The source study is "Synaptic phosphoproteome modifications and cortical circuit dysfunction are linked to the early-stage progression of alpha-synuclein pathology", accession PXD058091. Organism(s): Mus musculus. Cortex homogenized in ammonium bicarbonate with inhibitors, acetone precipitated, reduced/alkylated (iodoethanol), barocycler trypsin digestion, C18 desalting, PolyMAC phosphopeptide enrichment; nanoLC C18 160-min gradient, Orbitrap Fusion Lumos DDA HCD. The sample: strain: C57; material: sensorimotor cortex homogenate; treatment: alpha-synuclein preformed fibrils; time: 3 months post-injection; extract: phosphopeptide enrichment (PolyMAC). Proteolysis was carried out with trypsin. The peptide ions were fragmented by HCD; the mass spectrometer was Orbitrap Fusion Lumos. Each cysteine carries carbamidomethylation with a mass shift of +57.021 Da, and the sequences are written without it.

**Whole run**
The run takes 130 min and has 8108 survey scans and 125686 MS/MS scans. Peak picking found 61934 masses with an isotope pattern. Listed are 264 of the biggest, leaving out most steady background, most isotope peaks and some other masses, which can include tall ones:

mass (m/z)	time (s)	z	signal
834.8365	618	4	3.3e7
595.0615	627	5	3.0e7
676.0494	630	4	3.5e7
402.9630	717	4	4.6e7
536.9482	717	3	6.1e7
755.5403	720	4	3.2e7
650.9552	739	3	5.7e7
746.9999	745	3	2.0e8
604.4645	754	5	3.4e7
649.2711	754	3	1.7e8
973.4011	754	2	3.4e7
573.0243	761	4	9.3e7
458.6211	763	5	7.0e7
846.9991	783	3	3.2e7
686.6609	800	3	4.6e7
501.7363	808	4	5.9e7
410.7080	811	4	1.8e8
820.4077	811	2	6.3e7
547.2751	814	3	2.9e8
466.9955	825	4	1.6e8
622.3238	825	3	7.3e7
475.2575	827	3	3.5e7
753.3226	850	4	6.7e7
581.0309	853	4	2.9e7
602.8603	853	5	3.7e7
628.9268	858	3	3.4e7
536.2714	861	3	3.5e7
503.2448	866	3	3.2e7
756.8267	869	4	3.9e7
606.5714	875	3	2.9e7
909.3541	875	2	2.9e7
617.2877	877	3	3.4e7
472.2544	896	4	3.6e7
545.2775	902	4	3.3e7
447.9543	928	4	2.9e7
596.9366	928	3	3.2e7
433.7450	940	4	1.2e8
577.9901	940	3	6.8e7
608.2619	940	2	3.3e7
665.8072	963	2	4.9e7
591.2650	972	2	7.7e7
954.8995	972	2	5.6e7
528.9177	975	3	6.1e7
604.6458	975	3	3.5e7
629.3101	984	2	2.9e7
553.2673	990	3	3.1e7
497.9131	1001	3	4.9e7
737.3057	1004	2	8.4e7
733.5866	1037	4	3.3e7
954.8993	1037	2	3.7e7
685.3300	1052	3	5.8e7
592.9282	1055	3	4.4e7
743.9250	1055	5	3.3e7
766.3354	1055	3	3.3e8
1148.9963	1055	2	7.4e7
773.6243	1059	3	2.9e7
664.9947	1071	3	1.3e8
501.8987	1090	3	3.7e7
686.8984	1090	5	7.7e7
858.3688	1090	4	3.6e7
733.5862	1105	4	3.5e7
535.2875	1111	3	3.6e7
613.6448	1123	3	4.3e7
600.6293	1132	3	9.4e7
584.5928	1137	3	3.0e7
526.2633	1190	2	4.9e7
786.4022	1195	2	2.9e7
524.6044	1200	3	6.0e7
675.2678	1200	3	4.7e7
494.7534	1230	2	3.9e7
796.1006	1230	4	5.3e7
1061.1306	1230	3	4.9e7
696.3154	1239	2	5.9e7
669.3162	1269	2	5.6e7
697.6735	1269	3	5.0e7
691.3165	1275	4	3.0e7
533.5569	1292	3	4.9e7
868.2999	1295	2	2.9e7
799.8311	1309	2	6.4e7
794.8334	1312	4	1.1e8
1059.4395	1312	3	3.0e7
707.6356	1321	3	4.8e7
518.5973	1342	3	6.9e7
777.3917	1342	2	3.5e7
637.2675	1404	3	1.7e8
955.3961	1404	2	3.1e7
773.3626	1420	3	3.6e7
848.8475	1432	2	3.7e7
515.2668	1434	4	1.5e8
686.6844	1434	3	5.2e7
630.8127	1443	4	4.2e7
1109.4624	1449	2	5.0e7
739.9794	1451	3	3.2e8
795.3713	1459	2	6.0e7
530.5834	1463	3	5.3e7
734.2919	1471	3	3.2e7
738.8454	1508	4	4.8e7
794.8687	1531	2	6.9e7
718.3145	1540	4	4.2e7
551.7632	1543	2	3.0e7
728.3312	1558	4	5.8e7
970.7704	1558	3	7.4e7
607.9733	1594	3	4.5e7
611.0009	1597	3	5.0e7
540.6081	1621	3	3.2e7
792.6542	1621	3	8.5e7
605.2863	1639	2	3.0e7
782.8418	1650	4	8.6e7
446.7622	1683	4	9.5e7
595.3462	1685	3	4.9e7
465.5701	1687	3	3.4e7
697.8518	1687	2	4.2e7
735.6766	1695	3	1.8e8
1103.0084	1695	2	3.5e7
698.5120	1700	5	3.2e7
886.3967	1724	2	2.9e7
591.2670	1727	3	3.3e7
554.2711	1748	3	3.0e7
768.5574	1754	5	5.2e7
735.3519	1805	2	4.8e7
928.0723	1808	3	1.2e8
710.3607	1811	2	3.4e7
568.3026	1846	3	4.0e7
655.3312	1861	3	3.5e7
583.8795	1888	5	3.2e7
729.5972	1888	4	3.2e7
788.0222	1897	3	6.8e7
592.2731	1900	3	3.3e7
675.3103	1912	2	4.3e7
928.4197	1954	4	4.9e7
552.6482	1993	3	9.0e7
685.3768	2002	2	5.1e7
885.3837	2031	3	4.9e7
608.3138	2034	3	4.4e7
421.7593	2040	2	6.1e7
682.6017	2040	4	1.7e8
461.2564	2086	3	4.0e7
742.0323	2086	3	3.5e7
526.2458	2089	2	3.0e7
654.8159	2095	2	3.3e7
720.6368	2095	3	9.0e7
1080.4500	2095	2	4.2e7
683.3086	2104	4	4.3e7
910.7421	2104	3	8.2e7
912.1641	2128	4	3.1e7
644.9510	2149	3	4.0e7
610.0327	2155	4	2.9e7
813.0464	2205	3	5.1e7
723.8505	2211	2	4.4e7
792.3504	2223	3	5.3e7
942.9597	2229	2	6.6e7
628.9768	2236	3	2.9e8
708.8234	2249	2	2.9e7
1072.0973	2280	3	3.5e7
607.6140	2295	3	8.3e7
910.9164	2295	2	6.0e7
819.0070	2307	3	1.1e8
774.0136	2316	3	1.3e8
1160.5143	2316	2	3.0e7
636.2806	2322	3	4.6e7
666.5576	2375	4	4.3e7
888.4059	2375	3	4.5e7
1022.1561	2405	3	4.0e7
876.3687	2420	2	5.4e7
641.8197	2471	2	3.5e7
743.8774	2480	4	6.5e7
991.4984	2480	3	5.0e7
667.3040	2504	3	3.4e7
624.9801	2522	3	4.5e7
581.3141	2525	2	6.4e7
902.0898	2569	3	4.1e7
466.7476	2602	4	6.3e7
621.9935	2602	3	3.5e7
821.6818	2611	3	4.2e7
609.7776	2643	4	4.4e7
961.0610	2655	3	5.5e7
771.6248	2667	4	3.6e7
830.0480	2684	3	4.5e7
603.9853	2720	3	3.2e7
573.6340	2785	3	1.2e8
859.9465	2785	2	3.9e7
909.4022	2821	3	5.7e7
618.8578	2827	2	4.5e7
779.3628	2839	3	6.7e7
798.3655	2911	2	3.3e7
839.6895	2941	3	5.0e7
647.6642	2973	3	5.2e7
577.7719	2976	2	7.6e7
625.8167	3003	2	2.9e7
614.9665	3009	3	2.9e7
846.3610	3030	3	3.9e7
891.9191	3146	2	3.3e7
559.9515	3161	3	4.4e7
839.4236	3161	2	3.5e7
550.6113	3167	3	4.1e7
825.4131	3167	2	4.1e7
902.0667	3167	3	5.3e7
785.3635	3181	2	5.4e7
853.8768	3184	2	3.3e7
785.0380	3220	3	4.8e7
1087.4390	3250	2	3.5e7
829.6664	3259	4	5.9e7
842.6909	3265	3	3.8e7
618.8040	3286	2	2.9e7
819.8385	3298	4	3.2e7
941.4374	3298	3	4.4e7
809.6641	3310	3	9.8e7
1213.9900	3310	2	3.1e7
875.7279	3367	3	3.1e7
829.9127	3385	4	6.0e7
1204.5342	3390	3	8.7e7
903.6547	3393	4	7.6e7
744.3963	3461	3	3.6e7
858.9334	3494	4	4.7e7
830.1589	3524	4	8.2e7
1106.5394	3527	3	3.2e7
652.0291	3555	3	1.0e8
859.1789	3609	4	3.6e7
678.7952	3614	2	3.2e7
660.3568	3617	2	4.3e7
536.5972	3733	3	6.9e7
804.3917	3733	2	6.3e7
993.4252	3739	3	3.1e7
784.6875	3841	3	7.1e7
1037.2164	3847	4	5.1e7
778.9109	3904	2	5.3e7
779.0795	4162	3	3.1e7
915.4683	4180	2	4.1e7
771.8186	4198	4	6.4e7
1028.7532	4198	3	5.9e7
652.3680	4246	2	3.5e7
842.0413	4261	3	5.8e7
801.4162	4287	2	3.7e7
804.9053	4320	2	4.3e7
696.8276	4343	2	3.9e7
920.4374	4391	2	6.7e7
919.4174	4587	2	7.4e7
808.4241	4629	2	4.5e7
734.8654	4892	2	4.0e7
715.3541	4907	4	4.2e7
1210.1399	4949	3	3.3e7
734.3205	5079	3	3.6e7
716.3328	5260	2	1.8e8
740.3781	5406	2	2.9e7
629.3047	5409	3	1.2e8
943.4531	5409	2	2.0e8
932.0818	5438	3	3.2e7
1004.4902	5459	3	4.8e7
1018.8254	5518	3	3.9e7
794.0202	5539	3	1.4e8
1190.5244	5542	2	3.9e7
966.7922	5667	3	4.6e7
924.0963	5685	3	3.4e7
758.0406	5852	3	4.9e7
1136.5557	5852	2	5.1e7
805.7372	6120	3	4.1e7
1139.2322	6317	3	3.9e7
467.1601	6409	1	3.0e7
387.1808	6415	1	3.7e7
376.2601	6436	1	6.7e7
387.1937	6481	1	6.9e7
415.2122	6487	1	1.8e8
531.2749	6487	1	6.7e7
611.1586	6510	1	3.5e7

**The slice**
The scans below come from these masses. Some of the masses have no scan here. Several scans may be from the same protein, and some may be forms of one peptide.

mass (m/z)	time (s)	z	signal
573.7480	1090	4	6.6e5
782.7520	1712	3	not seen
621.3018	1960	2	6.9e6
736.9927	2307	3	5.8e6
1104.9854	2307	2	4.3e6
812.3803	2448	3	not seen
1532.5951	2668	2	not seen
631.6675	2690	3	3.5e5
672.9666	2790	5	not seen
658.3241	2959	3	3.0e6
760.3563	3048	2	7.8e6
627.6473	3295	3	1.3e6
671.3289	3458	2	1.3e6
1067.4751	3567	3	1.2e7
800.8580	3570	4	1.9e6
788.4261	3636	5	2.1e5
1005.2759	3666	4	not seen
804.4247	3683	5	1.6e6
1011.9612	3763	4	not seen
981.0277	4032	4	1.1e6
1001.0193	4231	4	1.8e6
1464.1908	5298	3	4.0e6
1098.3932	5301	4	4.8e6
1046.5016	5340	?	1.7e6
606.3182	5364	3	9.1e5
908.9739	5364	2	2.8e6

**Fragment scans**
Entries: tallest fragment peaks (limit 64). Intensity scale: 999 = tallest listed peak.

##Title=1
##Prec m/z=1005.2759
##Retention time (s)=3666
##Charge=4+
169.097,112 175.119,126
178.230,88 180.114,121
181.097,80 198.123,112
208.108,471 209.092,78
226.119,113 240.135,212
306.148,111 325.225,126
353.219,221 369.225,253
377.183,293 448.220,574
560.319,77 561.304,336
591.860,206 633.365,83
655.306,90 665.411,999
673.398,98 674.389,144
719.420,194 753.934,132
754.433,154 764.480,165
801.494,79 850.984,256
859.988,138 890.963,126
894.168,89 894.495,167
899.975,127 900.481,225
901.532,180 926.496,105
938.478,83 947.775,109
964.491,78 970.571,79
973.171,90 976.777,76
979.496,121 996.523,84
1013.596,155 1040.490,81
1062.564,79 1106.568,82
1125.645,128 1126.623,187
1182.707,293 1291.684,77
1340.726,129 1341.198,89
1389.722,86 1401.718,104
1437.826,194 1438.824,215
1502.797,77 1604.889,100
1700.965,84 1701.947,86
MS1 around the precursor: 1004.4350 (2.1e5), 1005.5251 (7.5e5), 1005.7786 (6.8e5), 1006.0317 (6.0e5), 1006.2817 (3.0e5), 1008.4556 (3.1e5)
Top hit: QPPAALIKPASS(+79.97)PPSQSASPVKPPS(+79.97)PGTPALHVPAKPPR, probability 0.40; QPPAALIKPASSPPSQSAS(+79.97)PVKPPS(+79.97)PGTPALHVPAKPPR, probability 0.25; QPPAALIKPAS(+79.97)SPPSQSASPVKPPS(+79.97)PGTPALHVPAKPPR, probability 0.10; QPPAALIKPASSPPSQS(+79.97)ASPVKPPS(+79.97)PGTPALHVPAKPPR, probability 0.05; other, probability 0.20
The fragments leave the site open.
Peak labels (best match): 169.097 is PA internal, 175.119 is y1, 198.123 is a2, 208.108 is b2-H2O, 209.092 is b2-NH3, 226.119 is b2, 240.135 is PAA internal, 306.148 is b3-NH3, 325.225 is PVK internal, 353.219 is PAAL internal, 369.225 is y3, 377.183 is b4-NH3, 448.220 is b5-NH3, 560.319 is b6-H2O, 561.304 is b6-NH3, 591.860 is y11++, 665.411 is y6, 673.398 is b7-H2O, 674.389 is b7-NH3, 719.420 is y14++, 753.934 is y15-H3PO4++, 754.433 is y15-H3PO4++ iso1, 764.480 is y7, 801.494 is b8-H2O, 850.984 is y17-H3PO4++, 890.963 is y17-H2O++, 899.975 is y17++, 900.481 is y17++ iso1, 901.532 is y8, 926.496 is y27+++, 970.571 is b10-NH3, 1182.707 is y11, 1437.826 is y14, 1438.824 is y14 iso1, 1700.965 is y17-H3PO4

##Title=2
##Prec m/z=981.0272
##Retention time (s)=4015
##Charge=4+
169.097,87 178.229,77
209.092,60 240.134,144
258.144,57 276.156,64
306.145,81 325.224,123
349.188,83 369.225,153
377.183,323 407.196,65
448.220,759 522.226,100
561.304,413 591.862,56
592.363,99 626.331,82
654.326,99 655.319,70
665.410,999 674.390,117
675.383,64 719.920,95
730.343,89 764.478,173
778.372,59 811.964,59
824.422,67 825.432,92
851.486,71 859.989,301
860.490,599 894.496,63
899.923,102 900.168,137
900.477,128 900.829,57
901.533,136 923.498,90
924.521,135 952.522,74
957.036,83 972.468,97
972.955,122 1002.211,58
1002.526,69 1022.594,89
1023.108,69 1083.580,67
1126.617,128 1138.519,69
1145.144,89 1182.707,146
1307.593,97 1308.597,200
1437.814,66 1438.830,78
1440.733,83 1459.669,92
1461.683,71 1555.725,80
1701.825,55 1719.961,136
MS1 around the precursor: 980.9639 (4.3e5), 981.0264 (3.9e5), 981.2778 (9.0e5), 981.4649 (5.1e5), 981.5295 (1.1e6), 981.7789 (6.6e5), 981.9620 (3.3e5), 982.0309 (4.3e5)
Top hit: (-17.03)-QPPAALIKPASS(+79.97)PPSQSASPVKPPSPGTPALHVPAKPPR, probability 0.45; (-17.03)-QPPAALIKPAS(+79.97)SPPSQSASPVKPPSPGTPALHVPAKPPR, probability 0.20; (-17.03)-QPPAALIKPASSPPSQSAS(+79.97)PVKPPSPGTPALHVPAKPPR, probability 0.15; other, probability 0.20
The fragments leave the site open.
Peak labels (best match): 169.097 is PA internal, 209.092 is b2, 240.134 is PAA internal, 306.145 is b3, 325.224 is PVK internal, 349.188 is a4, 369.225 is y3, 377.183 is b4, 448.220 is b5, 561.304 is b6, 591.862 is y11++, 665.410 is y6, 674.390 is b7, 764.478 is y7, 859.989 is y17++, 860.490 is y17++ iso1, 901.533 is y8, 1126.617 is b12-H3PO4, 1182.707 is y11

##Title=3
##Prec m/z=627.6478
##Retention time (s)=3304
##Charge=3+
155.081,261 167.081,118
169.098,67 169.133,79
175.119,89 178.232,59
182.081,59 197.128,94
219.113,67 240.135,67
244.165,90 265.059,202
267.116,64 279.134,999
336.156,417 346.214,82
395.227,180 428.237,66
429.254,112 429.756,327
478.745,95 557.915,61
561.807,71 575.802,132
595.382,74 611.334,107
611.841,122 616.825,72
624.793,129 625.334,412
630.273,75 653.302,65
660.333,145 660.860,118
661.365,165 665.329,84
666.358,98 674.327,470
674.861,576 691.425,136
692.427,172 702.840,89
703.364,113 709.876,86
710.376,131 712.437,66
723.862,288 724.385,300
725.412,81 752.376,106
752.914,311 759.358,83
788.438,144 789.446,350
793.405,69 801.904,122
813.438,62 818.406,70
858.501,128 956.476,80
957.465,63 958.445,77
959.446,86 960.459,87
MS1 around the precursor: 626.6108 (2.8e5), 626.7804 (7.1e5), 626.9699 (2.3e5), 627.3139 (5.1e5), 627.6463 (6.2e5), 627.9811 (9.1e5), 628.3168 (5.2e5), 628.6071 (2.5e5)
Top hit: DRRPS(+79.97)KEVEAVVVGPY, probability 0.90
Peak labels: 155.081 is GP internal, 182.081 is y1, 265.059 is PS(+79.97) internal, 279.134 is y2, 336.156 is y3, 428.237 is b3, 575.802 is b10-H3PO4++, 624.793 is b10++, 625.334 is b11-H3PO4++, 674.327 is b11++, 723.862 is b12++, 752.914 is b14-H3PO4++, 801.904 is b14++

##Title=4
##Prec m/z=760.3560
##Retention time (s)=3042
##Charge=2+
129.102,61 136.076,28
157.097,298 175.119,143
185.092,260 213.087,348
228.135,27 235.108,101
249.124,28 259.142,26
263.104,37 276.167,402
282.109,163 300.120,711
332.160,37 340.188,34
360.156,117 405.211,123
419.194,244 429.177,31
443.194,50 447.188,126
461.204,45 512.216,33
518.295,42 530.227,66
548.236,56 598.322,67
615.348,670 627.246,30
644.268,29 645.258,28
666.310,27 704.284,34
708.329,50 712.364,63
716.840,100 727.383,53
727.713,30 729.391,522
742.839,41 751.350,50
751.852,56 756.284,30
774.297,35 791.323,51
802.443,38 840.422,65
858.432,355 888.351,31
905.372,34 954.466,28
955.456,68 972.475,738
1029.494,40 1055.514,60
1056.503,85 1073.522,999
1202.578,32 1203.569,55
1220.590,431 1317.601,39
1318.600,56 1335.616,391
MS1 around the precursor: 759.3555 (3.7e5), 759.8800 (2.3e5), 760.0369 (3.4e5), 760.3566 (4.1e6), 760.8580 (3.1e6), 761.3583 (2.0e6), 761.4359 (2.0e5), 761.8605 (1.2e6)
Top hit: SPDFTNENPLETR, probability 0.99
Peak labels: 157.097 is a2, 175.119 is y1, 185.092 is b2, 213.087 is PD internal, 235.108 is DF-CO internal, 249.124 is FT internal, 259.142 is y2-NH3, 263.104 is DF internal, 276.167 is y2, 282.109 is b3-H2O, 300.120 is b3, 340.188 is PLE internal, 360.156 is PDF internal, 405.211 is y3, 419.194 is a4, 429.177 is b4-H2O, 447.188 is b4, 461.204 is PDFT internal, 518.295 is y4, 530.227 is b5-H2O, 548.236 is b5, 598.322 is y5-NH3, 615.348 is y5, 644.268 is b6-H2O, 645.258 is b6-NH3, 708.329 is y12-NH3++, 712.364 is y6-NH3, 716.840 is y12++, 729.391 is y6, 751.350 is p-H2O++, 751.852 is p-H2O++ iso1, 774.297 is b7-NH3, 791.323 is b7, 840.422 is y7-H2O, 858.432 is y7, 905.372 is b8, 954.466 is y8-H2O, 955.456 is y8-NH3, 972.475 is y8, 1055.514 is y9-H2O, 1056.503 is y9-NH3, 1073.522 is y9, 1202.578 is y10-H2O, 1203.569 is y10-NH3, 1220.590 is y10, 1317.601 is y11-H2O, 1318.600 is y11-NH3, 1335.616 is y11

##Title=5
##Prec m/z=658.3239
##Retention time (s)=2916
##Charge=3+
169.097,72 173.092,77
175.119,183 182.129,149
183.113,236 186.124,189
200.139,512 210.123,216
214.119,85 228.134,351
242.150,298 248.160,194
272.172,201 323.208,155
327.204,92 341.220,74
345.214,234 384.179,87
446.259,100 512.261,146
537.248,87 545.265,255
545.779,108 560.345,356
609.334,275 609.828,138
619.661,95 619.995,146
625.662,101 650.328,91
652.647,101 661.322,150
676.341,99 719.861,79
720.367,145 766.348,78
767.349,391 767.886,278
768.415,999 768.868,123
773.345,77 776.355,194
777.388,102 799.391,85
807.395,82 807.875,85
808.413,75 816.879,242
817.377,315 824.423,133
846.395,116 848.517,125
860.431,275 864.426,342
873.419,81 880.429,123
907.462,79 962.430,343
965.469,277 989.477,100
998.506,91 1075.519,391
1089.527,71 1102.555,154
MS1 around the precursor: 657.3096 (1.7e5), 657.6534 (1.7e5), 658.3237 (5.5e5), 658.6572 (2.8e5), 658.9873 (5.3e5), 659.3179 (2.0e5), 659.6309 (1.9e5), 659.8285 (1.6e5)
Top hit: QVLPSGASHFT(+79.97)PPQTPTK, probability 0.80; QVLPSGAS(+79.97)HFTPPQTPTK, probability 0.05; other, probability 0.15
The fragments leave the site open.
Peak labels (best match): 200.139 is a2, 210.123 is b2-H2O, 228.134 is b2, 248.160 is y2, 323.208 is b3-H2O, 327.204 is y3-H2O, 341.220 is b3, 345.214 is y3, 446.259 is y4, 625.662 is p-H3PO4+++, 652.647 is p-NH3+++, 767.886 is y15-H3PO4++, 768.415 is y7, 807.875 is y15-H2O++, 816.879 is y15++, 817.377 is y15++ iso1, 824.423 is y16-H3PO4++, 860.431 is b9-NH3, 864.426 is y16-H2O++, 873.419 is y16++

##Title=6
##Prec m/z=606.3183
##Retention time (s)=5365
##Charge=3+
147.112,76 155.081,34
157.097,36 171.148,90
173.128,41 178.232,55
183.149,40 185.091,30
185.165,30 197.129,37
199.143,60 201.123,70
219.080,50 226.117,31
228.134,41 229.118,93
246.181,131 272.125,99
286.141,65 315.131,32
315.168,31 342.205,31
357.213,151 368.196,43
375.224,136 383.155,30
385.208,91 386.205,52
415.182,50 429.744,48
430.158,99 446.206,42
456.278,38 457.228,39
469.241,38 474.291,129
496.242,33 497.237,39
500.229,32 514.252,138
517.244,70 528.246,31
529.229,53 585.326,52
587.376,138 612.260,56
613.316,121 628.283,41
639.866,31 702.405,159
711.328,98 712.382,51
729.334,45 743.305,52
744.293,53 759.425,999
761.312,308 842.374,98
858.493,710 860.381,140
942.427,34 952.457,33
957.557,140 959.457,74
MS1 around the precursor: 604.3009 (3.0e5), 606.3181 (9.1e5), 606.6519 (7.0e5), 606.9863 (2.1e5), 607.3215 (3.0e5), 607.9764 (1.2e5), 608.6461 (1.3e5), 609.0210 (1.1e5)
Top hit: MSINAEDVVVGDLVEVK, probability 0.99
Peak labels: 147.112 is y1, 157.097 is VG internal, 171.148 is VV-CO internal, 173.128 is SI-CO internal, 199.143 is VV internal, 201.123 is SI internal, 219.080 is b2, 228.134 is IN internal, 229.118 is DL internal, 246.181 is y2, 272.125 is VGD internal, 286.141 is GDL internal, 315.131 is NAE internal, 315.168 is SIN internal, 342.205 is LVE internal, 357.213 is y3-H2O, 375.224 is y3, 385.208 is VGDL internal, 386.205 is SINA internal, 415.182 is AEDV internal, 430.158 is NAED internal, 446.206 is b4, 456.278 is y4-H2O, 457.228 is DLVE internal, 474.291 is y4, 517.244 is b5, 587.376 is y5, 702.405 is y6, 743.305 is b7-H2O, 744.293 is b7-NH3, 759.425 is y7, 761.312 is b7, 842.374 is b8-H2O, 858.493 is y8, 860.381 is b8, 942.427 is b9-NH3, 957.557 is y9, 959.457 is b9

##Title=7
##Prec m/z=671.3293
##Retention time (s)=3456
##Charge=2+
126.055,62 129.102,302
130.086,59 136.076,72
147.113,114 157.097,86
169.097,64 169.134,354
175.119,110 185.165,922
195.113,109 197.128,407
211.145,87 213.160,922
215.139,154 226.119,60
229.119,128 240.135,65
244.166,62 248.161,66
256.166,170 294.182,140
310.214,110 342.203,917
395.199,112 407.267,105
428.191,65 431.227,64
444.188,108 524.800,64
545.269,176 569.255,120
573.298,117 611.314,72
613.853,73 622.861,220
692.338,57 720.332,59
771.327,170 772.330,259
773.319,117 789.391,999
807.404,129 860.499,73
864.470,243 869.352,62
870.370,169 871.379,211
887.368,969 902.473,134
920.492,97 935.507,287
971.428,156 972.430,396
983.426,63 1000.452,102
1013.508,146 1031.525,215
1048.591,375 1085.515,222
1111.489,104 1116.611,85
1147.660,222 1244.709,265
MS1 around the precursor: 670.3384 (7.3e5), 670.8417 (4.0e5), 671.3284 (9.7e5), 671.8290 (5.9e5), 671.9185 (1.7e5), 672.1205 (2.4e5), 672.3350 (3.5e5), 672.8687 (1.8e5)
Top hit: IVEIPFNS(+79.97)TNK, probability 0.65; IVEIPFNST(+79.97)NK, probability 0.35
The fragments leave the site open.
Peak labels (best match): 129.102 is y1-H2O, 130.086 is y1-NH3, 147.113 is y1, 185.165 is a2, 211.145 is IP internal, 213.160 is b2, 229.119 is VE internal, 342.203 is b3, 395.199 is y7-H3PO4++, 431.227 is y4-H3PO4, 444.188 is y7++, 545.269 is y5-H3PO4, 692.338 is y6-H3PO4, 789.391 is y7-H3PO4, 869.352 is y7-H2O, 887.368 is y7, 902.473 is y8-H3PO4, 983.426 is y8-NH3, 1000.452 is y8, 1031.525 is y9-H3PO4, 1111.489 is y9-H2O

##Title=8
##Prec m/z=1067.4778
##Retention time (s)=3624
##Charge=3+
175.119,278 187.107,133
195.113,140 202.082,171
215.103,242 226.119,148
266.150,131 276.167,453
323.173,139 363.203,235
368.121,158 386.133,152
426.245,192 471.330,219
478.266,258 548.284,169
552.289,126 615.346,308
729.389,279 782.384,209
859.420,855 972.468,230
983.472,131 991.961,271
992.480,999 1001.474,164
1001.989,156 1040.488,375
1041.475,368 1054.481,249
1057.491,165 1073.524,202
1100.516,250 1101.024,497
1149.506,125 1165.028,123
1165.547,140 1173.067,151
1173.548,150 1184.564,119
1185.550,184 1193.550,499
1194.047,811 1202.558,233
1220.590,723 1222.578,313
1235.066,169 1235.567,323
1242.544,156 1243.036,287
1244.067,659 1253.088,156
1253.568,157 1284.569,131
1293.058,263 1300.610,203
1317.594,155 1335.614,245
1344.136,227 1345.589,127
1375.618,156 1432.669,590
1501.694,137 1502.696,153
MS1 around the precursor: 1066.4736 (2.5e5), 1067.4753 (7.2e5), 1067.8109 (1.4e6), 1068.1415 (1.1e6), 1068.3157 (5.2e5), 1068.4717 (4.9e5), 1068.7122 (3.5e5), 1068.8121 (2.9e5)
Compared with scan 4, this peptide measures about 1680.71 Da heavier. Shared peaks include that scan's y1, y2, y5, y6, y8, y9, y10 and y11.
Top hit: VDNSSLTGESEPQTRS(+79.97)PDFTNENPLETR, probability 0.95
Peak labels: 175.119 is y1, 187.107 is a2, 202.082 is NS internal, 215.103 is b2, 226.119 is PQ internal, 276.167 is y2, 615.346 is y5, 729.389 is y6, 972.468 is y8, 992.480 is y17-H3PO4++, 1041.475 is y17++, 1073.524 is y9, 1100.516 is y19-H3PO4++, 1101.024 is y19-H3PO4++ iso1, 1149.506 is y19++, 1165.028 is y20-H3PO4++, 1193.550 is y21-H3PO4++, 1194.047 is y21-H3PO4++ iso1, 1220.590 is y10, 1242.544 is y21++, 1243.036 is y21++ iso1, 1244.067 is y22-H3PO4++, 1293.058 is y22++, 1300.610 is y23-H3PO4++, 1335.614 is y11, 1344.136 is y24-H3PO4++, 1432.669 is y12, 1501.694 is y13-H3PO4, 1502.696 is y13-H3PO4 iso1

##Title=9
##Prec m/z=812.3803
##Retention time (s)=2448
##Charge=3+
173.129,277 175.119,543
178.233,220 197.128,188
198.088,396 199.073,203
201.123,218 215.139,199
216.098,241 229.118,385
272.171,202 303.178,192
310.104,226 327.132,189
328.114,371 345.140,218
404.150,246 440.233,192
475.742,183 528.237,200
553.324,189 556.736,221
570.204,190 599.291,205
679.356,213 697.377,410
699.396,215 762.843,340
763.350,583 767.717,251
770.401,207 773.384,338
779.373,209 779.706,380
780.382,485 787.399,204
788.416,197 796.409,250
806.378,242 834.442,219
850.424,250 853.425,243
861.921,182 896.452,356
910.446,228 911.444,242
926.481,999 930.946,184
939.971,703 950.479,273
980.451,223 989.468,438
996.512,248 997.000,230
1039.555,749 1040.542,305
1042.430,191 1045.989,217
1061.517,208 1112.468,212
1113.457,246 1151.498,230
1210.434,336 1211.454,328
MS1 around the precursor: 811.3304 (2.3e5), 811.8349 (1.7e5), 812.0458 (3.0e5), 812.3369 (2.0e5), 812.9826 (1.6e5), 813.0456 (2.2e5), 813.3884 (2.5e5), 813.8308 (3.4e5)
Top hit: QSELSAEES(+79.97)PEKLGTSQLHQR via the M+1 peak, probability 0.99
Peak labels: 175.119 is y1, 198.088 is b2-H2O, 199.073 is b2-NH3, 216.098 is b2, 303.178 is y2, 327.132 is b3-H2O, 328.114 is b3-NH3, 345.140 is b3, 440.233 is y3, 553.324 is y4, 697.377 is y12++, 796.409 is y14-H3PO4++, 806.378 is p-NH3+++, 896.452 is y16-H3PO4++, 926.481 is y8, 939.971 is y17-H3PO4++, 980.451 is y17-NH3++, 996.512 is y18-H3PO4++, 1039.555 is y9

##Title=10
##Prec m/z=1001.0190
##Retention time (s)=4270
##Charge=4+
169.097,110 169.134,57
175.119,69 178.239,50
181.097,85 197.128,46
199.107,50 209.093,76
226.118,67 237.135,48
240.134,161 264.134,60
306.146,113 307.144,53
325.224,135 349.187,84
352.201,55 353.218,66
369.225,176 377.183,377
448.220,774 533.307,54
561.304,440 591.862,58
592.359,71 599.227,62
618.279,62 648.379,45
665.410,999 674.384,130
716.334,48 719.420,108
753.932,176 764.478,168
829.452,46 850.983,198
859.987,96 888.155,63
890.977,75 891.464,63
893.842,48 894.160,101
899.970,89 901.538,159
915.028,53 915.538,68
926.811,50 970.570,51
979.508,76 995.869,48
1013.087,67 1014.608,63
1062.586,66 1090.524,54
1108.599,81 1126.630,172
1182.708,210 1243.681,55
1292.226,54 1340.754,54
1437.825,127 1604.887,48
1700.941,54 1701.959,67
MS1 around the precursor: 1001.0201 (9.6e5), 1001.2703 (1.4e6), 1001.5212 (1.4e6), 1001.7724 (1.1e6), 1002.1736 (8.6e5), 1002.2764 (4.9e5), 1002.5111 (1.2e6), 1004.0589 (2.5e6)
Top hit: (-17.03)-QPPAALIKPASS(+79.97)PPSQSASPVKPPS(+79.97)PGTPALHVPAKPPR, probability 0.55; (-17.03)-QPPAALIKPASSPPSQSAS(+79.97)PVKPPS(+79.97)PGTPALHVPAKPPR, probability 0.20; (-17.03)-QPPAALIKPAS(+79.97)SPPSQSASPVKPPS(+79.97)PGTPALHVPAKPPR, probability 0.15
The fragments leave the site open.
Peak labels (best match): 169.097 is PA internal, 169.134 is PV-CO internal, 175.119 is y1, 181.097 is a2, 197.128 is PV internal, 199.107 is TP internal, 209.093 is b2, 237.135 is HV internal, 240.134 is PAA internal, 306.146 is b3, 325.224 is PVK internal, 349.187 is a4, 352.201 is y3-NH3, 353.218 is PAAL internal, 369.225 is y3, 377.183 is b4, 448.220 is b5, 533.307 is a6, 561.304 is b6, 591.862 is y11++, 592.359 is y11++ iso1, 648.379 is y6-NH3, 665.410 is y6, 674.384 is b7, 719.420 is y14++, 753.932 is y15-H3PO4++, 764.478 is y7, 850.983 is y17-H3PO4++, 890.977 is b19-H3PO4++, 891.464 is y17-NH3++, 899.970 is y17++, 901.538 is y8, 915.028 is y18-H3PO4++, 970.570 is b10, 1013.087 is y20-H3PO4++, 1014.608 is y9, 1126.630 is b12-H3PO4, 1182.708 is y11, 1437.825 is y14, 1700.941 is y17-H3PO4

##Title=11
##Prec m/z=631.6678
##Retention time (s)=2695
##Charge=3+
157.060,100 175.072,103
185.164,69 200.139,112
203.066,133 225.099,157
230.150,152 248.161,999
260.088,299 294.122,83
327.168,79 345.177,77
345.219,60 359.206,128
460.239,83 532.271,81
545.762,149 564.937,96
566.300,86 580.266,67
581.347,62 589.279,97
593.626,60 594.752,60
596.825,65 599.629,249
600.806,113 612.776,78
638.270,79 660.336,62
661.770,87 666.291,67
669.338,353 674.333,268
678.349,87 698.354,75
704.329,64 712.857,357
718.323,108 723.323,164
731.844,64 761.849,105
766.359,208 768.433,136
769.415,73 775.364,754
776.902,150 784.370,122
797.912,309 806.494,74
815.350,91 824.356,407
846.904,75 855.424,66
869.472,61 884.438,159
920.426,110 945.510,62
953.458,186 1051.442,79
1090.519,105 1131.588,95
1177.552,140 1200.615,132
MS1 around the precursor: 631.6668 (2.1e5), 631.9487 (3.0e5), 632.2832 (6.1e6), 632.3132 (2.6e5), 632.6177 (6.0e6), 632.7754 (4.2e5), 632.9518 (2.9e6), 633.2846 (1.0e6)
Top hit: QVLPSGASHFTPPQTPTK, probability 0.90
Peak labels: 200.139 is a2, 230.150 is y2-H2O, 248.161 is y2, 345.219 is y3, 660.336 is b13++, 768.433 is y7, 776.902 is y15++, 869.472 is y8

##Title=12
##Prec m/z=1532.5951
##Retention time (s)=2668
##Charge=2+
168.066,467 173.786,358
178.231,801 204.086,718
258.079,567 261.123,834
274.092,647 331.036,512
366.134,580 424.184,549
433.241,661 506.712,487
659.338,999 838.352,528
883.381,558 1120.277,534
Top hit: unassigned

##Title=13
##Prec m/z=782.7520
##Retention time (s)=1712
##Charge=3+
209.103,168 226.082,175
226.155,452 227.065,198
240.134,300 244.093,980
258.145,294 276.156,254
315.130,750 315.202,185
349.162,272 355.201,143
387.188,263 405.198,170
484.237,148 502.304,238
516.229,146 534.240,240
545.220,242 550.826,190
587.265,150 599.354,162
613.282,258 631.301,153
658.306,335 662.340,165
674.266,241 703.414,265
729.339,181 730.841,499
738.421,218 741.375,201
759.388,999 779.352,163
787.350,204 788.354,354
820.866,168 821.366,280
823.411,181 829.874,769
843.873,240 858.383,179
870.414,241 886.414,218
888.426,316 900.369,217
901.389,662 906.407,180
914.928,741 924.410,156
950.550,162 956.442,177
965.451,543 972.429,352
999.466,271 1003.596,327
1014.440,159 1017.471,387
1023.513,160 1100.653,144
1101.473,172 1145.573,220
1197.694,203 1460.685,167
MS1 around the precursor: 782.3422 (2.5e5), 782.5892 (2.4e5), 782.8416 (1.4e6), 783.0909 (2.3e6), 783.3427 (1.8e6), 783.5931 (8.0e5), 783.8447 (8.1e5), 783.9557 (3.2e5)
Top hit: AHGT(+79.97)PPPVSPKPPPPPTAPKPAK, probability 0.80; AHGTPPPVS(+79.97)PKPPPPPTAPKPAK, probability 0.10
The fragments leave the site open.
Peak labels (best match): 209.103 is b2, 315.202 is y3, 349.162 is b4-H3PO4, 502.304 is y10++, 550.826 is y11++, 599.354 is y12++, 703.414 is y14-NH3++, 924.410 is b9, 950.550 is y19++, 1003.596 is y10, 1100.653 is y11, 1197.694 is y12

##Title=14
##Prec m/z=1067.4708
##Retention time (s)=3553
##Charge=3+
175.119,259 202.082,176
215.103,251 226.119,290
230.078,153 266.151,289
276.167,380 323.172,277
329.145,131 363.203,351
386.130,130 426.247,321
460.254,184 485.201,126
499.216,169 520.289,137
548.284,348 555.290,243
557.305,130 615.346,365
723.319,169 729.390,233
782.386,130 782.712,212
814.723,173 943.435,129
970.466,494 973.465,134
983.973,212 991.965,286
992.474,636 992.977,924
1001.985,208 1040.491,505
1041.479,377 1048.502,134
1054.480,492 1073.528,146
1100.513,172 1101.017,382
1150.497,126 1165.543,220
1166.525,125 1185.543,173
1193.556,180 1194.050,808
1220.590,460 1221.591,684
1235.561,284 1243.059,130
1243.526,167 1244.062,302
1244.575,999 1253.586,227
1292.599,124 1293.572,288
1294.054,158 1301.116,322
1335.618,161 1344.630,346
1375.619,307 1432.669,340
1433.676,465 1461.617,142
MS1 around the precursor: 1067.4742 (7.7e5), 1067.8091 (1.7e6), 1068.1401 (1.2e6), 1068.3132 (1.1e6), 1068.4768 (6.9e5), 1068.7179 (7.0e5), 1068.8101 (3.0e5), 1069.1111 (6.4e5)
The same precursor as scan 8. Recurring here: that scan's y1, y2, y5, y6, y9, y10, y11 and y12.
Top hit: VDNSSLTGESEPQTRS(+79.97)PDFTNENPLETR, probability 0.85; VDNSSLTGESEPQT(+79.97)RSPDFTNENPLETR, probability 0.10
The fragments leave the site open.
Peak labels (best match): 175.119 is y1, 215.103 is b2, 276.167 is y2, 329.145 is b3, 485.201 is b5-H2O, 615.346 is y5, 729.390 is y6, 992.474 is y17-H3PO4++, 992.977 is y17-H3PO4++ iso1, 1073.528 is y9, 1100.513 is y19-H3PO4++, 1101.017 is y19-H3PO4++ iso1, 1193.556 is y21-H3PO4++, 1220.590 is y10, 1221.591 is y10 iso1, 1244.062 is y22-H3PO4++, 1335.618 is y11, 1432.669 is y12, 1433.676 is y12 iso1

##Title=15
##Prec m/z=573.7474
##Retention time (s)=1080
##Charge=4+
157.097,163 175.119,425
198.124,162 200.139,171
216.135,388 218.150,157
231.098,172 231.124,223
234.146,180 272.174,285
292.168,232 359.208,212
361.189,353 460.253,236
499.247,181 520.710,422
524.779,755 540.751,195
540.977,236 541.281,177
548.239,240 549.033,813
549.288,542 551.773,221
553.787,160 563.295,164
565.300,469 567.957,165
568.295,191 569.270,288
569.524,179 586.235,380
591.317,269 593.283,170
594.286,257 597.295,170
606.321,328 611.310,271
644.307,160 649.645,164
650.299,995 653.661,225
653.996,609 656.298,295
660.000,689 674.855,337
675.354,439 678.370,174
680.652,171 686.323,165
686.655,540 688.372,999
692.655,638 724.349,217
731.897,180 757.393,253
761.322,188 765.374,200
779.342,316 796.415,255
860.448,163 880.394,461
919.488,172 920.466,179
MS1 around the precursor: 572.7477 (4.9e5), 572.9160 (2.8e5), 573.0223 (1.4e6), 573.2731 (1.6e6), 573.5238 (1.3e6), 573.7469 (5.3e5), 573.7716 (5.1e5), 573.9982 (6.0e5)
Top hit: RSS(+79.97)EDKQEMLQTEGSQCAK, probability 0.50; RS(+79.97)SEDKQEMLQTEGSQCAK, probability 0.40
The fragments leave the site open.
Peak labels (best match): 218.150 is y2, 520.710 is b8++, 548.239 is b13+++, 586.235 is b9++, 593.283 is y5, 650.299 is y6, 761.322 is y7-H2O, 779.342 is y7, 880.394 is y8

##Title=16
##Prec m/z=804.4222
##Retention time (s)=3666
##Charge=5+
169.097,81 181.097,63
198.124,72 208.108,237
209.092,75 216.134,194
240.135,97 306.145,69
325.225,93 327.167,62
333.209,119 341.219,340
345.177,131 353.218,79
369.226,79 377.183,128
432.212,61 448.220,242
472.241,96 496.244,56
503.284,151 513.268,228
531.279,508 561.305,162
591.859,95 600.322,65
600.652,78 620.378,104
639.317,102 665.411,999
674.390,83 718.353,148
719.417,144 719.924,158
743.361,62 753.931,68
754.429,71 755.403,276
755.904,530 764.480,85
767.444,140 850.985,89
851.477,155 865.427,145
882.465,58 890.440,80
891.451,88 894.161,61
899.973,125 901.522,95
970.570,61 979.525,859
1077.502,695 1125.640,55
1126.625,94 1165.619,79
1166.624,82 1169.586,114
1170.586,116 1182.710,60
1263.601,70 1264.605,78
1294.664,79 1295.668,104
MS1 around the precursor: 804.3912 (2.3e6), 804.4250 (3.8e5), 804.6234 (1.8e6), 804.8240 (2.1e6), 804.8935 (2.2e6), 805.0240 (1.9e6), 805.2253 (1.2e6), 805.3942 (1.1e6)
Top hit: QPPAALIKPASS(+79.97)PPSQSASPVKPPS(+79.97)PGTPALHVPAKPPR, probability 0.30; QPPAALIKPASSPPSQSAS(+79.97)PVKPPS(+79.97)PGTPALHVPAKPPR, probability 0.15; QPPAALIKPAS(+79.97)SPPSQSASPVKPPS(+79.97)PGTPALHVPAKPPR, probability 0.05; other, probability 0.50
The fragments leave the site open.
Peak labels (best match): 198.124 is a2, 208.108 is b2-H2O, 209.092 is b2-NH3, 240.135 is PAA internal, 306.145 is b3-NH3, 325.225 is PVK internal, 327.167 is GTPA internal, 333.209 is y6++, 353.218 is PAAL internal, 369.226 is y3, 377.183 is b4-NH3, 448.220 is b5-NH3, 561.305 is b6-NH3, 591.859 is y11++, 600.322 is y17+++, 600.652 is y17+++ iso1, 665.411 is y6, 674.390 is b7-NH3, 719.417 is y14++, 719.924 is y14++ iso1, 753.931 is y15-H3PO4++, 754.429 is y15-H3PO4++ iso1, 764.480 is y7, 850.985 is y17-H3PO4++, 891.451 is y17-NH3++, 899.973 is y17++, 970.570 is b10-NH3, 1182.710 is y11

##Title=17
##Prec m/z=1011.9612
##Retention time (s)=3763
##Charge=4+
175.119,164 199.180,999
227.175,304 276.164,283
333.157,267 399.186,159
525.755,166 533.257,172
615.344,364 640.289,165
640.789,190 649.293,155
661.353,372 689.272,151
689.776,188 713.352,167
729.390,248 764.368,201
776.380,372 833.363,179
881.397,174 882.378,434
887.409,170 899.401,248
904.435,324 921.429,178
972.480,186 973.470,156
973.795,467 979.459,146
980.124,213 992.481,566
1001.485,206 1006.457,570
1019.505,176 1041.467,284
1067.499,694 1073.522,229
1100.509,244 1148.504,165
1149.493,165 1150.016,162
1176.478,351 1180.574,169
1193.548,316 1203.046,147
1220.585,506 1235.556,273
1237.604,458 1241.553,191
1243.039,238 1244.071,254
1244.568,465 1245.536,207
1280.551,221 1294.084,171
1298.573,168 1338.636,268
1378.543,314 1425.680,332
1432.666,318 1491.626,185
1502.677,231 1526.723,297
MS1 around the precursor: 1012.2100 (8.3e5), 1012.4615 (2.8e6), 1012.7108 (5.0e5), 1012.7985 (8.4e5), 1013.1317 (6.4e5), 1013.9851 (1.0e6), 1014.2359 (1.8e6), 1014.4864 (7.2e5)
Top hit: IISAN(+0.98)GCKVDNSSLTGESEPQT(+79.97)RSPDFTNENPLETR, probability 0.35; IISANGCKVDNSSLTGESEPQTRS(+79.97)PDFTNENPLETR via the M+1 peak, probability 0.25; IISANGCKVDN(+0.98)SSLTGESEPQT(+79.97)RSPDFTNENPLETR, probability 0.20; IISANGCKVDNSSLTGESEPQT(+79.97)RSPDFTNENPLETR via the M+1 peak, probability 0.05
Peak labels (best match): 175.119 is y1, 199.180 is a2, 227.175 is b2, 276.164 is y2, 615.344 is y5, 729.390 is y6, 972.480 is y8, 992.481 is y17-H3PO4++, 1041.467 is y17++, 1073.522 is y9, 1100.509 is y19-H3PO4++, 1149.493 is y19++, 1193.548 is y21-H3PO4++, 1220.585 is y10, 1244.071 is y22-H3PO4++, 1244.568 is y22-H3PO4++ iso1, 1298.573 is b24-NH3++, 1432.666 is y12, 1502.677 is y13-NH3

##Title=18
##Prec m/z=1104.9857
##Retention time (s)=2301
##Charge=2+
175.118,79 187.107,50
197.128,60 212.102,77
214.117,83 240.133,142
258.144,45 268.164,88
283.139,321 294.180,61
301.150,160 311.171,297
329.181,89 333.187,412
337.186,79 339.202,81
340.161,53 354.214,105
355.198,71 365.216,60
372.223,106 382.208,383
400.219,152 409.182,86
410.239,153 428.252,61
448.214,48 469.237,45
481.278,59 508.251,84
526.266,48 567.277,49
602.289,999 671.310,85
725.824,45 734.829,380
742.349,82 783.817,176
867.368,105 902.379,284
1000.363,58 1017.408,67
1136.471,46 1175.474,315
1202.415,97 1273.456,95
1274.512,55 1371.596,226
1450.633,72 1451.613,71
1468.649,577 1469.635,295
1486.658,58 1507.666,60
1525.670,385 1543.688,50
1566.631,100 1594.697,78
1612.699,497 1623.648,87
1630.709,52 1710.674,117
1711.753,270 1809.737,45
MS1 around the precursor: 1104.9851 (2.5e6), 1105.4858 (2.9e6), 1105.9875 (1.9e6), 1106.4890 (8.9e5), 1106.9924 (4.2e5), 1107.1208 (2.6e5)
Top hit: AAASVVSGPPVASDCAS(+79.97)PGDSAR, probability 0.99
Peak labels: 175.118 is y1, 187.107 is SV internal, 197.128 is PV internal, 214.117 is b3, 240.133 is ASV-H2O internal, 258.144 is ASV internal, 268.164 is PVA internal, 283.139 is b4-H2O, 294.180 is PPV internal, 301.150 is b4, 329.181 is AASV internal, 333.187 is y3, 355.198 is PVAS internal, 365.216 is PPVA internal, 372.223 is a5, 382.208 is b5-H2O, 400.219 is b5, 448.214 is y4, 481.278 is b6-H2O, 567.277 is PPVASD internal, 602.289 is y6, 671.310 is y7-H3PO4, 734.829 is y15-H3PO4++, 742.349 is y8-H3PO4, 783.817 is y15++, 902.379 is y9-H3PO4, 1000.363 is y9, 1017.408 is y10-H3PO4, 1175.474 is y12-H3PO4, 1202.415 is y11, 1273.456 is y12, 1371.596 is y14-H3PO4, 1468.649 is y15-H3PO4, 1525.670 is y16-H3PO4, 1566.631 is y15, 1612.699 is y17-H3PO4, 1623.648 is y16, 1710.674 is y17, 1711.753 is y18-H3PO4, 1809.737 is y18

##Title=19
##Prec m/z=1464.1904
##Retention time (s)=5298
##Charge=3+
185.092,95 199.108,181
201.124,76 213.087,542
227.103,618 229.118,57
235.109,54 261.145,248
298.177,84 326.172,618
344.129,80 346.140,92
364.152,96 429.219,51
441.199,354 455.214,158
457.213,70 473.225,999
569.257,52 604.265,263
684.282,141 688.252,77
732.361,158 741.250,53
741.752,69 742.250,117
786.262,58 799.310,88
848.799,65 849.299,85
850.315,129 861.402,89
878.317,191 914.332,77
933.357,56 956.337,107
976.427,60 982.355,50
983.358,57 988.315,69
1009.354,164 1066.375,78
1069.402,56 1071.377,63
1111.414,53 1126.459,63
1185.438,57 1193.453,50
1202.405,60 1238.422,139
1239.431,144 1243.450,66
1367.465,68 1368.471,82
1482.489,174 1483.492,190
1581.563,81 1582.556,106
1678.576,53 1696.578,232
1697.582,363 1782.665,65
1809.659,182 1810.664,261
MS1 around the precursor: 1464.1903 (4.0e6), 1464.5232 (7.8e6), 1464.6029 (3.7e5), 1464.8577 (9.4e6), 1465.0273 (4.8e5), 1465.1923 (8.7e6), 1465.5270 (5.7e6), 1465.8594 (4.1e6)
Top hit: FSEMMDHMGGDEDVDLPEVDGADDDS(+79.97)QDS(+79.97)DDEKMPDLE, probability 0.90
Peak labels: 235.109 is b2, 261.145 is y2, 326.172 is DLP internal, 344.129 is MPD internal, 346.140 is b3-H2O, 364.152 is b3, 441.199 is PEVD internal, 455.214 is y4-H2O, 457.213 is MPDL internal, 473.225 is y4, 569.257 is PEVDGA internal, 604.265 is y5, 732.361 is y6, 741.250 is b6, 741.752 is b13++, 742.250 is b13++ iso1, 848.799 is b15++, 849.299 is b15++ iso1, 850.315 is a7, 861.402 is y7, 878.317 is b7, 976.427 is y8, 1009.354 is b8, 1066.375 is b9, 1238.422 is b11, 1239.431 is b11 iso1, 1367.465 is b12, 1368.471 is b12 iso1, 1482.489 is b13, 1483.492 is b13 iso1, 1581.563 is b14, 1582.556 is b14 iso1, 1678.576 is b15-H2O, 1696.578 is b15, 1697.582 is b15 iso1, 1809.659 is b16, 1810.664 is b16 iso1

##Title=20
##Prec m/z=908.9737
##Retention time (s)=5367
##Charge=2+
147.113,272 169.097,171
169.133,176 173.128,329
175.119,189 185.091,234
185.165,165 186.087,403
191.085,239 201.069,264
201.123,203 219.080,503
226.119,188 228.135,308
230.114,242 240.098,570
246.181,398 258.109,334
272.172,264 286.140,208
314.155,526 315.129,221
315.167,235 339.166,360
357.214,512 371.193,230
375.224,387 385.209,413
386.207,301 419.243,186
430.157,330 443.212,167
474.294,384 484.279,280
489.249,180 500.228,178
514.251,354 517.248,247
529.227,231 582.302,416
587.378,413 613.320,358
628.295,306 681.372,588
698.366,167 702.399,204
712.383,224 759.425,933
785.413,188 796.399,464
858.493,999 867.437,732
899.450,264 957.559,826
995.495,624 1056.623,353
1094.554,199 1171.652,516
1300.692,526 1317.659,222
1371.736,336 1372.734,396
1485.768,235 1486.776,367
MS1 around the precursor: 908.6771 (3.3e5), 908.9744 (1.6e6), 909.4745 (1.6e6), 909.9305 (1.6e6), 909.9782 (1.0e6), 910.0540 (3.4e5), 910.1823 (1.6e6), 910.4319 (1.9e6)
Same neutral mass as scan 6, in a different charge state and at about the same time. Shared peaks include that scan's y2, y3, y4, y5, y6, y7, y8 and y9.
Top hit: MSINAEDVVVGDLVEVK, probability 0.99
Peak labels: 147.113 is y1, 173.128 is SI-CO internal, 186.087 is NA internal, 191.085 is a2, 201.069 is b2-H2O, 201.123 is SI internal, 219.080 is b2, 228.135 is IN internal, 246.181 is y2, 286.140 is GDL internal, 314.155 is b3-H2O, 315.129 is NAE internal, 315.167 is SIN internal, 357.214 is y3-H2O, 371.193 is VVGD internal, 375.224 is y3, 385.209 is VGDL internal, 430.157 is NAED internal, 443.212 is EDVV internal, 474.294 is y4, 489.249 is a5, 517.248 is b5, 587.378 is y5, 702.399 is y6, 759.425 is y7, 858.493 is y8, 957.559 is y9, 1056.623 is y10, 1171.652 is y11, 1300.692 is y12, 1371.736 is y13, 1372.734 is y13 iso1, 1485.768 is y14, 1486.776 is y14 iso1

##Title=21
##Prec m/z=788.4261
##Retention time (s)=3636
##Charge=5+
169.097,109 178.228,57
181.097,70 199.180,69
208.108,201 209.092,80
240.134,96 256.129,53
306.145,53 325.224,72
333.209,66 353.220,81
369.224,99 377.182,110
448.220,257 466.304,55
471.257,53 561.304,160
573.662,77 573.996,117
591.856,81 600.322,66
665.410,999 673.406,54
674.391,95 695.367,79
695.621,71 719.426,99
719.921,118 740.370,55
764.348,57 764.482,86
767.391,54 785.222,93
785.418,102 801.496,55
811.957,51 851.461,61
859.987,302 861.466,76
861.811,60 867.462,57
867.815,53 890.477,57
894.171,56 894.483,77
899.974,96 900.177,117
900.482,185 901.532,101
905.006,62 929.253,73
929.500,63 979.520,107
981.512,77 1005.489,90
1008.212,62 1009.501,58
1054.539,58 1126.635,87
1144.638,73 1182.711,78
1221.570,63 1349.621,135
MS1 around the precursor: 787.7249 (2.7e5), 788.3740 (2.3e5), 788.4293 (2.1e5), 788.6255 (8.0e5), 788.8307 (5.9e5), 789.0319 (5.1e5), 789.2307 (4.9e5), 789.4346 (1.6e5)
Top hit: QPPAALIKPASSPPSQSAS(+79.97)PVKPPSPGTPALHVPAKPPR, probability 0.30; QPPAALIKPASS(+79.97)PPSQSASPVKPPSPGTPALHVPAKPPR, probability 0.10; QPPAALIKPASSPPSQS(+79.97)ASPVKPPSPGTPALHVPAKPPR, probability 0.10; QPPAALIKPASSPPSQSASPVKPPS(+79.97)PGTPALHVPAKPPR, probability 0.05; other, probability 0.45
The fragments leave the site open.
Peak labels (best match): 169.097 is PA internal, 208.108 is b2-H2O, 209.092 is b2-NH3, 240.134 is PAA internal, 256.129 is PAS internal, 306.145 is b3-NH3, 325.224 is PVK internal, 333.209 is y6++, 353.220 is PAAL internal, 369.224 is y3, 377.182 is b4-NH3, 448.220 is b5-NH3, 466.304 is PAALI internal, 561.304 is b6-NH3, 573.662 is y17+++, 573.996 is y17+++ iso1, 591.856 is y11++, 665.410 is y6, 673.406 is b7-H2O, 674.391 is b7-NH3, 719.426 is y14++, 719.921 is y14++ iso1, 764.482 is y7, 801.496 is b8-H2O, 851.461 is y17-NH3++, 859.987 is y17++, 901.532 is y8, 1144.638 is b12-NH3, 1182.711 is y11

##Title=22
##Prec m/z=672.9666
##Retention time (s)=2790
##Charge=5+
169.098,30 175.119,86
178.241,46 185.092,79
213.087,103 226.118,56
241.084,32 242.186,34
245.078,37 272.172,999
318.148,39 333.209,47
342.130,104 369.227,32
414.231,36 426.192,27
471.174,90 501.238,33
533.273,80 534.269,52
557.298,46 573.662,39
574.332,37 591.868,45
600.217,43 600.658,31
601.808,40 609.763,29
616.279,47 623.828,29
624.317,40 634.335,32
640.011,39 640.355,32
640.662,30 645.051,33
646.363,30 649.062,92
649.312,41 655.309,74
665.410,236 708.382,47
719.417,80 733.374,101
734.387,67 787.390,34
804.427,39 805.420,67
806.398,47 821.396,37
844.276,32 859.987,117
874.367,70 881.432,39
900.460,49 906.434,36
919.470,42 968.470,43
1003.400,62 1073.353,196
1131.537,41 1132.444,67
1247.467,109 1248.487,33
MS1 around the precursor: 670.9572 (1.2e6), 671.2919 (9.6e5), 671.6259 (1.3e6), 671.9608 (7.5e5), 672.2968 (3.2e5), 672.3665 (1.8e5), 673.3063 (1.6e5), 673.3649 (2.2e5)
Top hit: IKPASS(+79.97)PPSQSASPVKPPSPGTPALHVPAKPPR, probability 0.35; IKPASSPPSQSAS(+79.97)PVKPPSPGTPALHVPAKPPR, probability 0.25; IKPAS(+79.97)SPPSQSASPVKPPSPGTPALHVPAKPPR, probability 0.10; IKPASSPPSQS(+79.97)ASPVKPPSPGTPALHVPAKPPR, probability 0.05; other, probability 0.25
The fragments leave the site open.
Peak labels (best match): 175.119 is y1, 242.186 is b2, 272.172 is y2, 333.209 is y6++, 369.227 is y3, 573.662 is y17+++, 591.868 is y11++, 665.410 is y6, 719.417 is y14++, 859.987 is y17++

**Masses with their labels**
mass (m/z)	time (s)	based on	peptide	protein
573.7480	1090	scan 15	RSS(+79.97)EDKQEMLQTEGSQCAK (site uncertain)	Atp6v1h
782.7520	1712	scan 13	AHGT(+79.97)PPPVSPKPPPPPTAPKPAK (site uncertain)	Caskin1
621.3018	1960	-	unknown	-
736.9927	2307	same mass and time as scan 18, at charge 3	AAASVVSGPPVASDCAS(+79.97)PGDSAR	Caskin1
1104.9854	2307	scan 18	AAASVVSGPPVASDCAS(+79.97)PGDSAR	Caskin1
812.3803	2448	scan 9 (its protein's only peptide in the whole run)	QSELSAEES(+79.97)PEKLGTSQLHQR via the M+1 peak	Ccdc93 (rests on one peptide)
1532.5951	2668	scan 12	unknown	-
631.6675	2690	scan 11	QVLPSGASHFTPPQTPTK	Caskin1
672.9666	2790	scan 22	IKPASS(+79.97)PPSQSASPVKPPSPGTPALHVPAKPPR (only a guess)	Caskin1, if the peptide is right
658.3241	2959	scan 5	QVLPSGASHFT(+79.97)PPQTPTK (site uncertain)	Caskin1
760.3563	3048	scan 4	SPDFTNENPLETR	Atp1a1
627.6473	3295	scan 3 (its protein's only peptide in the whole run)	DRRPS(+79.97)KEVEAVVVGPY	Rprm (rests on one peptide)
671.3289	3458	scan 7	IVEIPFNS(+79.97)TNK (site uncertain)	Atp1a1
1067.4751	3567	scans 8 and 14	VDNSSLTGESEPQTRS(+79.97)PDFTNENPLETR	Atp1a1
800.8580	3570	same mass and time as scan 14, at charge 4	VDNSSLTGESEPQTRS(+79.97)PDFTNENPLETR (site uncertain)	Atp1a1
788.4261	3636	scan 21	QPPAALIKPASSPPSQSAS(+79.97)PVKPPSPGTPALHVPAKPPR (only a guess)	Caskin1, if the peptide is right
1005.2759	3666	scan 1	QPPAALIKPASS(+79.97)PPSQSASPVKPPS(+79.97)PGTPALHVPAKPPR (only a guess)	Caskin1, if the peptide is right
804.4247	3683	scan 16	QPPAALIKPASS(+79.97)PPSQSASPVKPPS(+79.97)PGTPALHVPAKPPR (only a guess)	Caskin1, if the peptide is right
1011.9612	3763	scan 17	IISAN(+0.98)GCKVDNSSLTGESEPQT(+79.97)RSPDFTNENPLETR (modification uncertain)	Atp1a1
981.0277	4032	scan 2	(-17.03)-QPPAALIKPASS(+79.97)PPSQSASPVKPPSPGTPALHVPAKPPR (only a guess)	Caskin1, if the peptide is right
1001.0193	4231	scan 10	(-17.03)-QPPAALIKPASS(+79.97)PPSQSASPVKPPS(+79.97)PGTPALHVPAKPPR (site uncertain)	Caskin1
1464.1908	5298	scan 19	FSEMMDHMGGDEDVDLPEVDGADDDS(+79.97)QDS(+79.97)DDEKMPDLE	Ptges3
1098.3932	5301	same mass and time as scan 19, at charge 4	FSEMMDHMGGDEDVDLPEVDGADDDS(+79.97)QDS(+79.97)DDEKMPDLE	Ptges3
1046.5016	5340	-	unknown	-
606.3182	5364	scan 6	MSINAEDVVVGDLVEVK	Atp1a1
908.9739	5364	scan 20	MSINAEDVVVGDLVEVK	Atp1a1

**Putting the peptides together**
- Scans 4, 6, 7, 8, 14, 17 and 20: 5 peptides of Sodium/potassium-transporting ATPase subunit alpha-1 (Atp1a1, Q8VDN2). These scans cover residues 178-194, 205-240 and 477-487 of its 1023 residues.
- Scans 5, 10, 11, 13 and 18: 4 peptides of Caskin-1 (Caskin1, Q6P9K8). These scans cover residues 769-786, 1265-1287 and 1308-1369 of its 1431 residues. Scans 1, 2, 16, 21 and 22 may belong here too.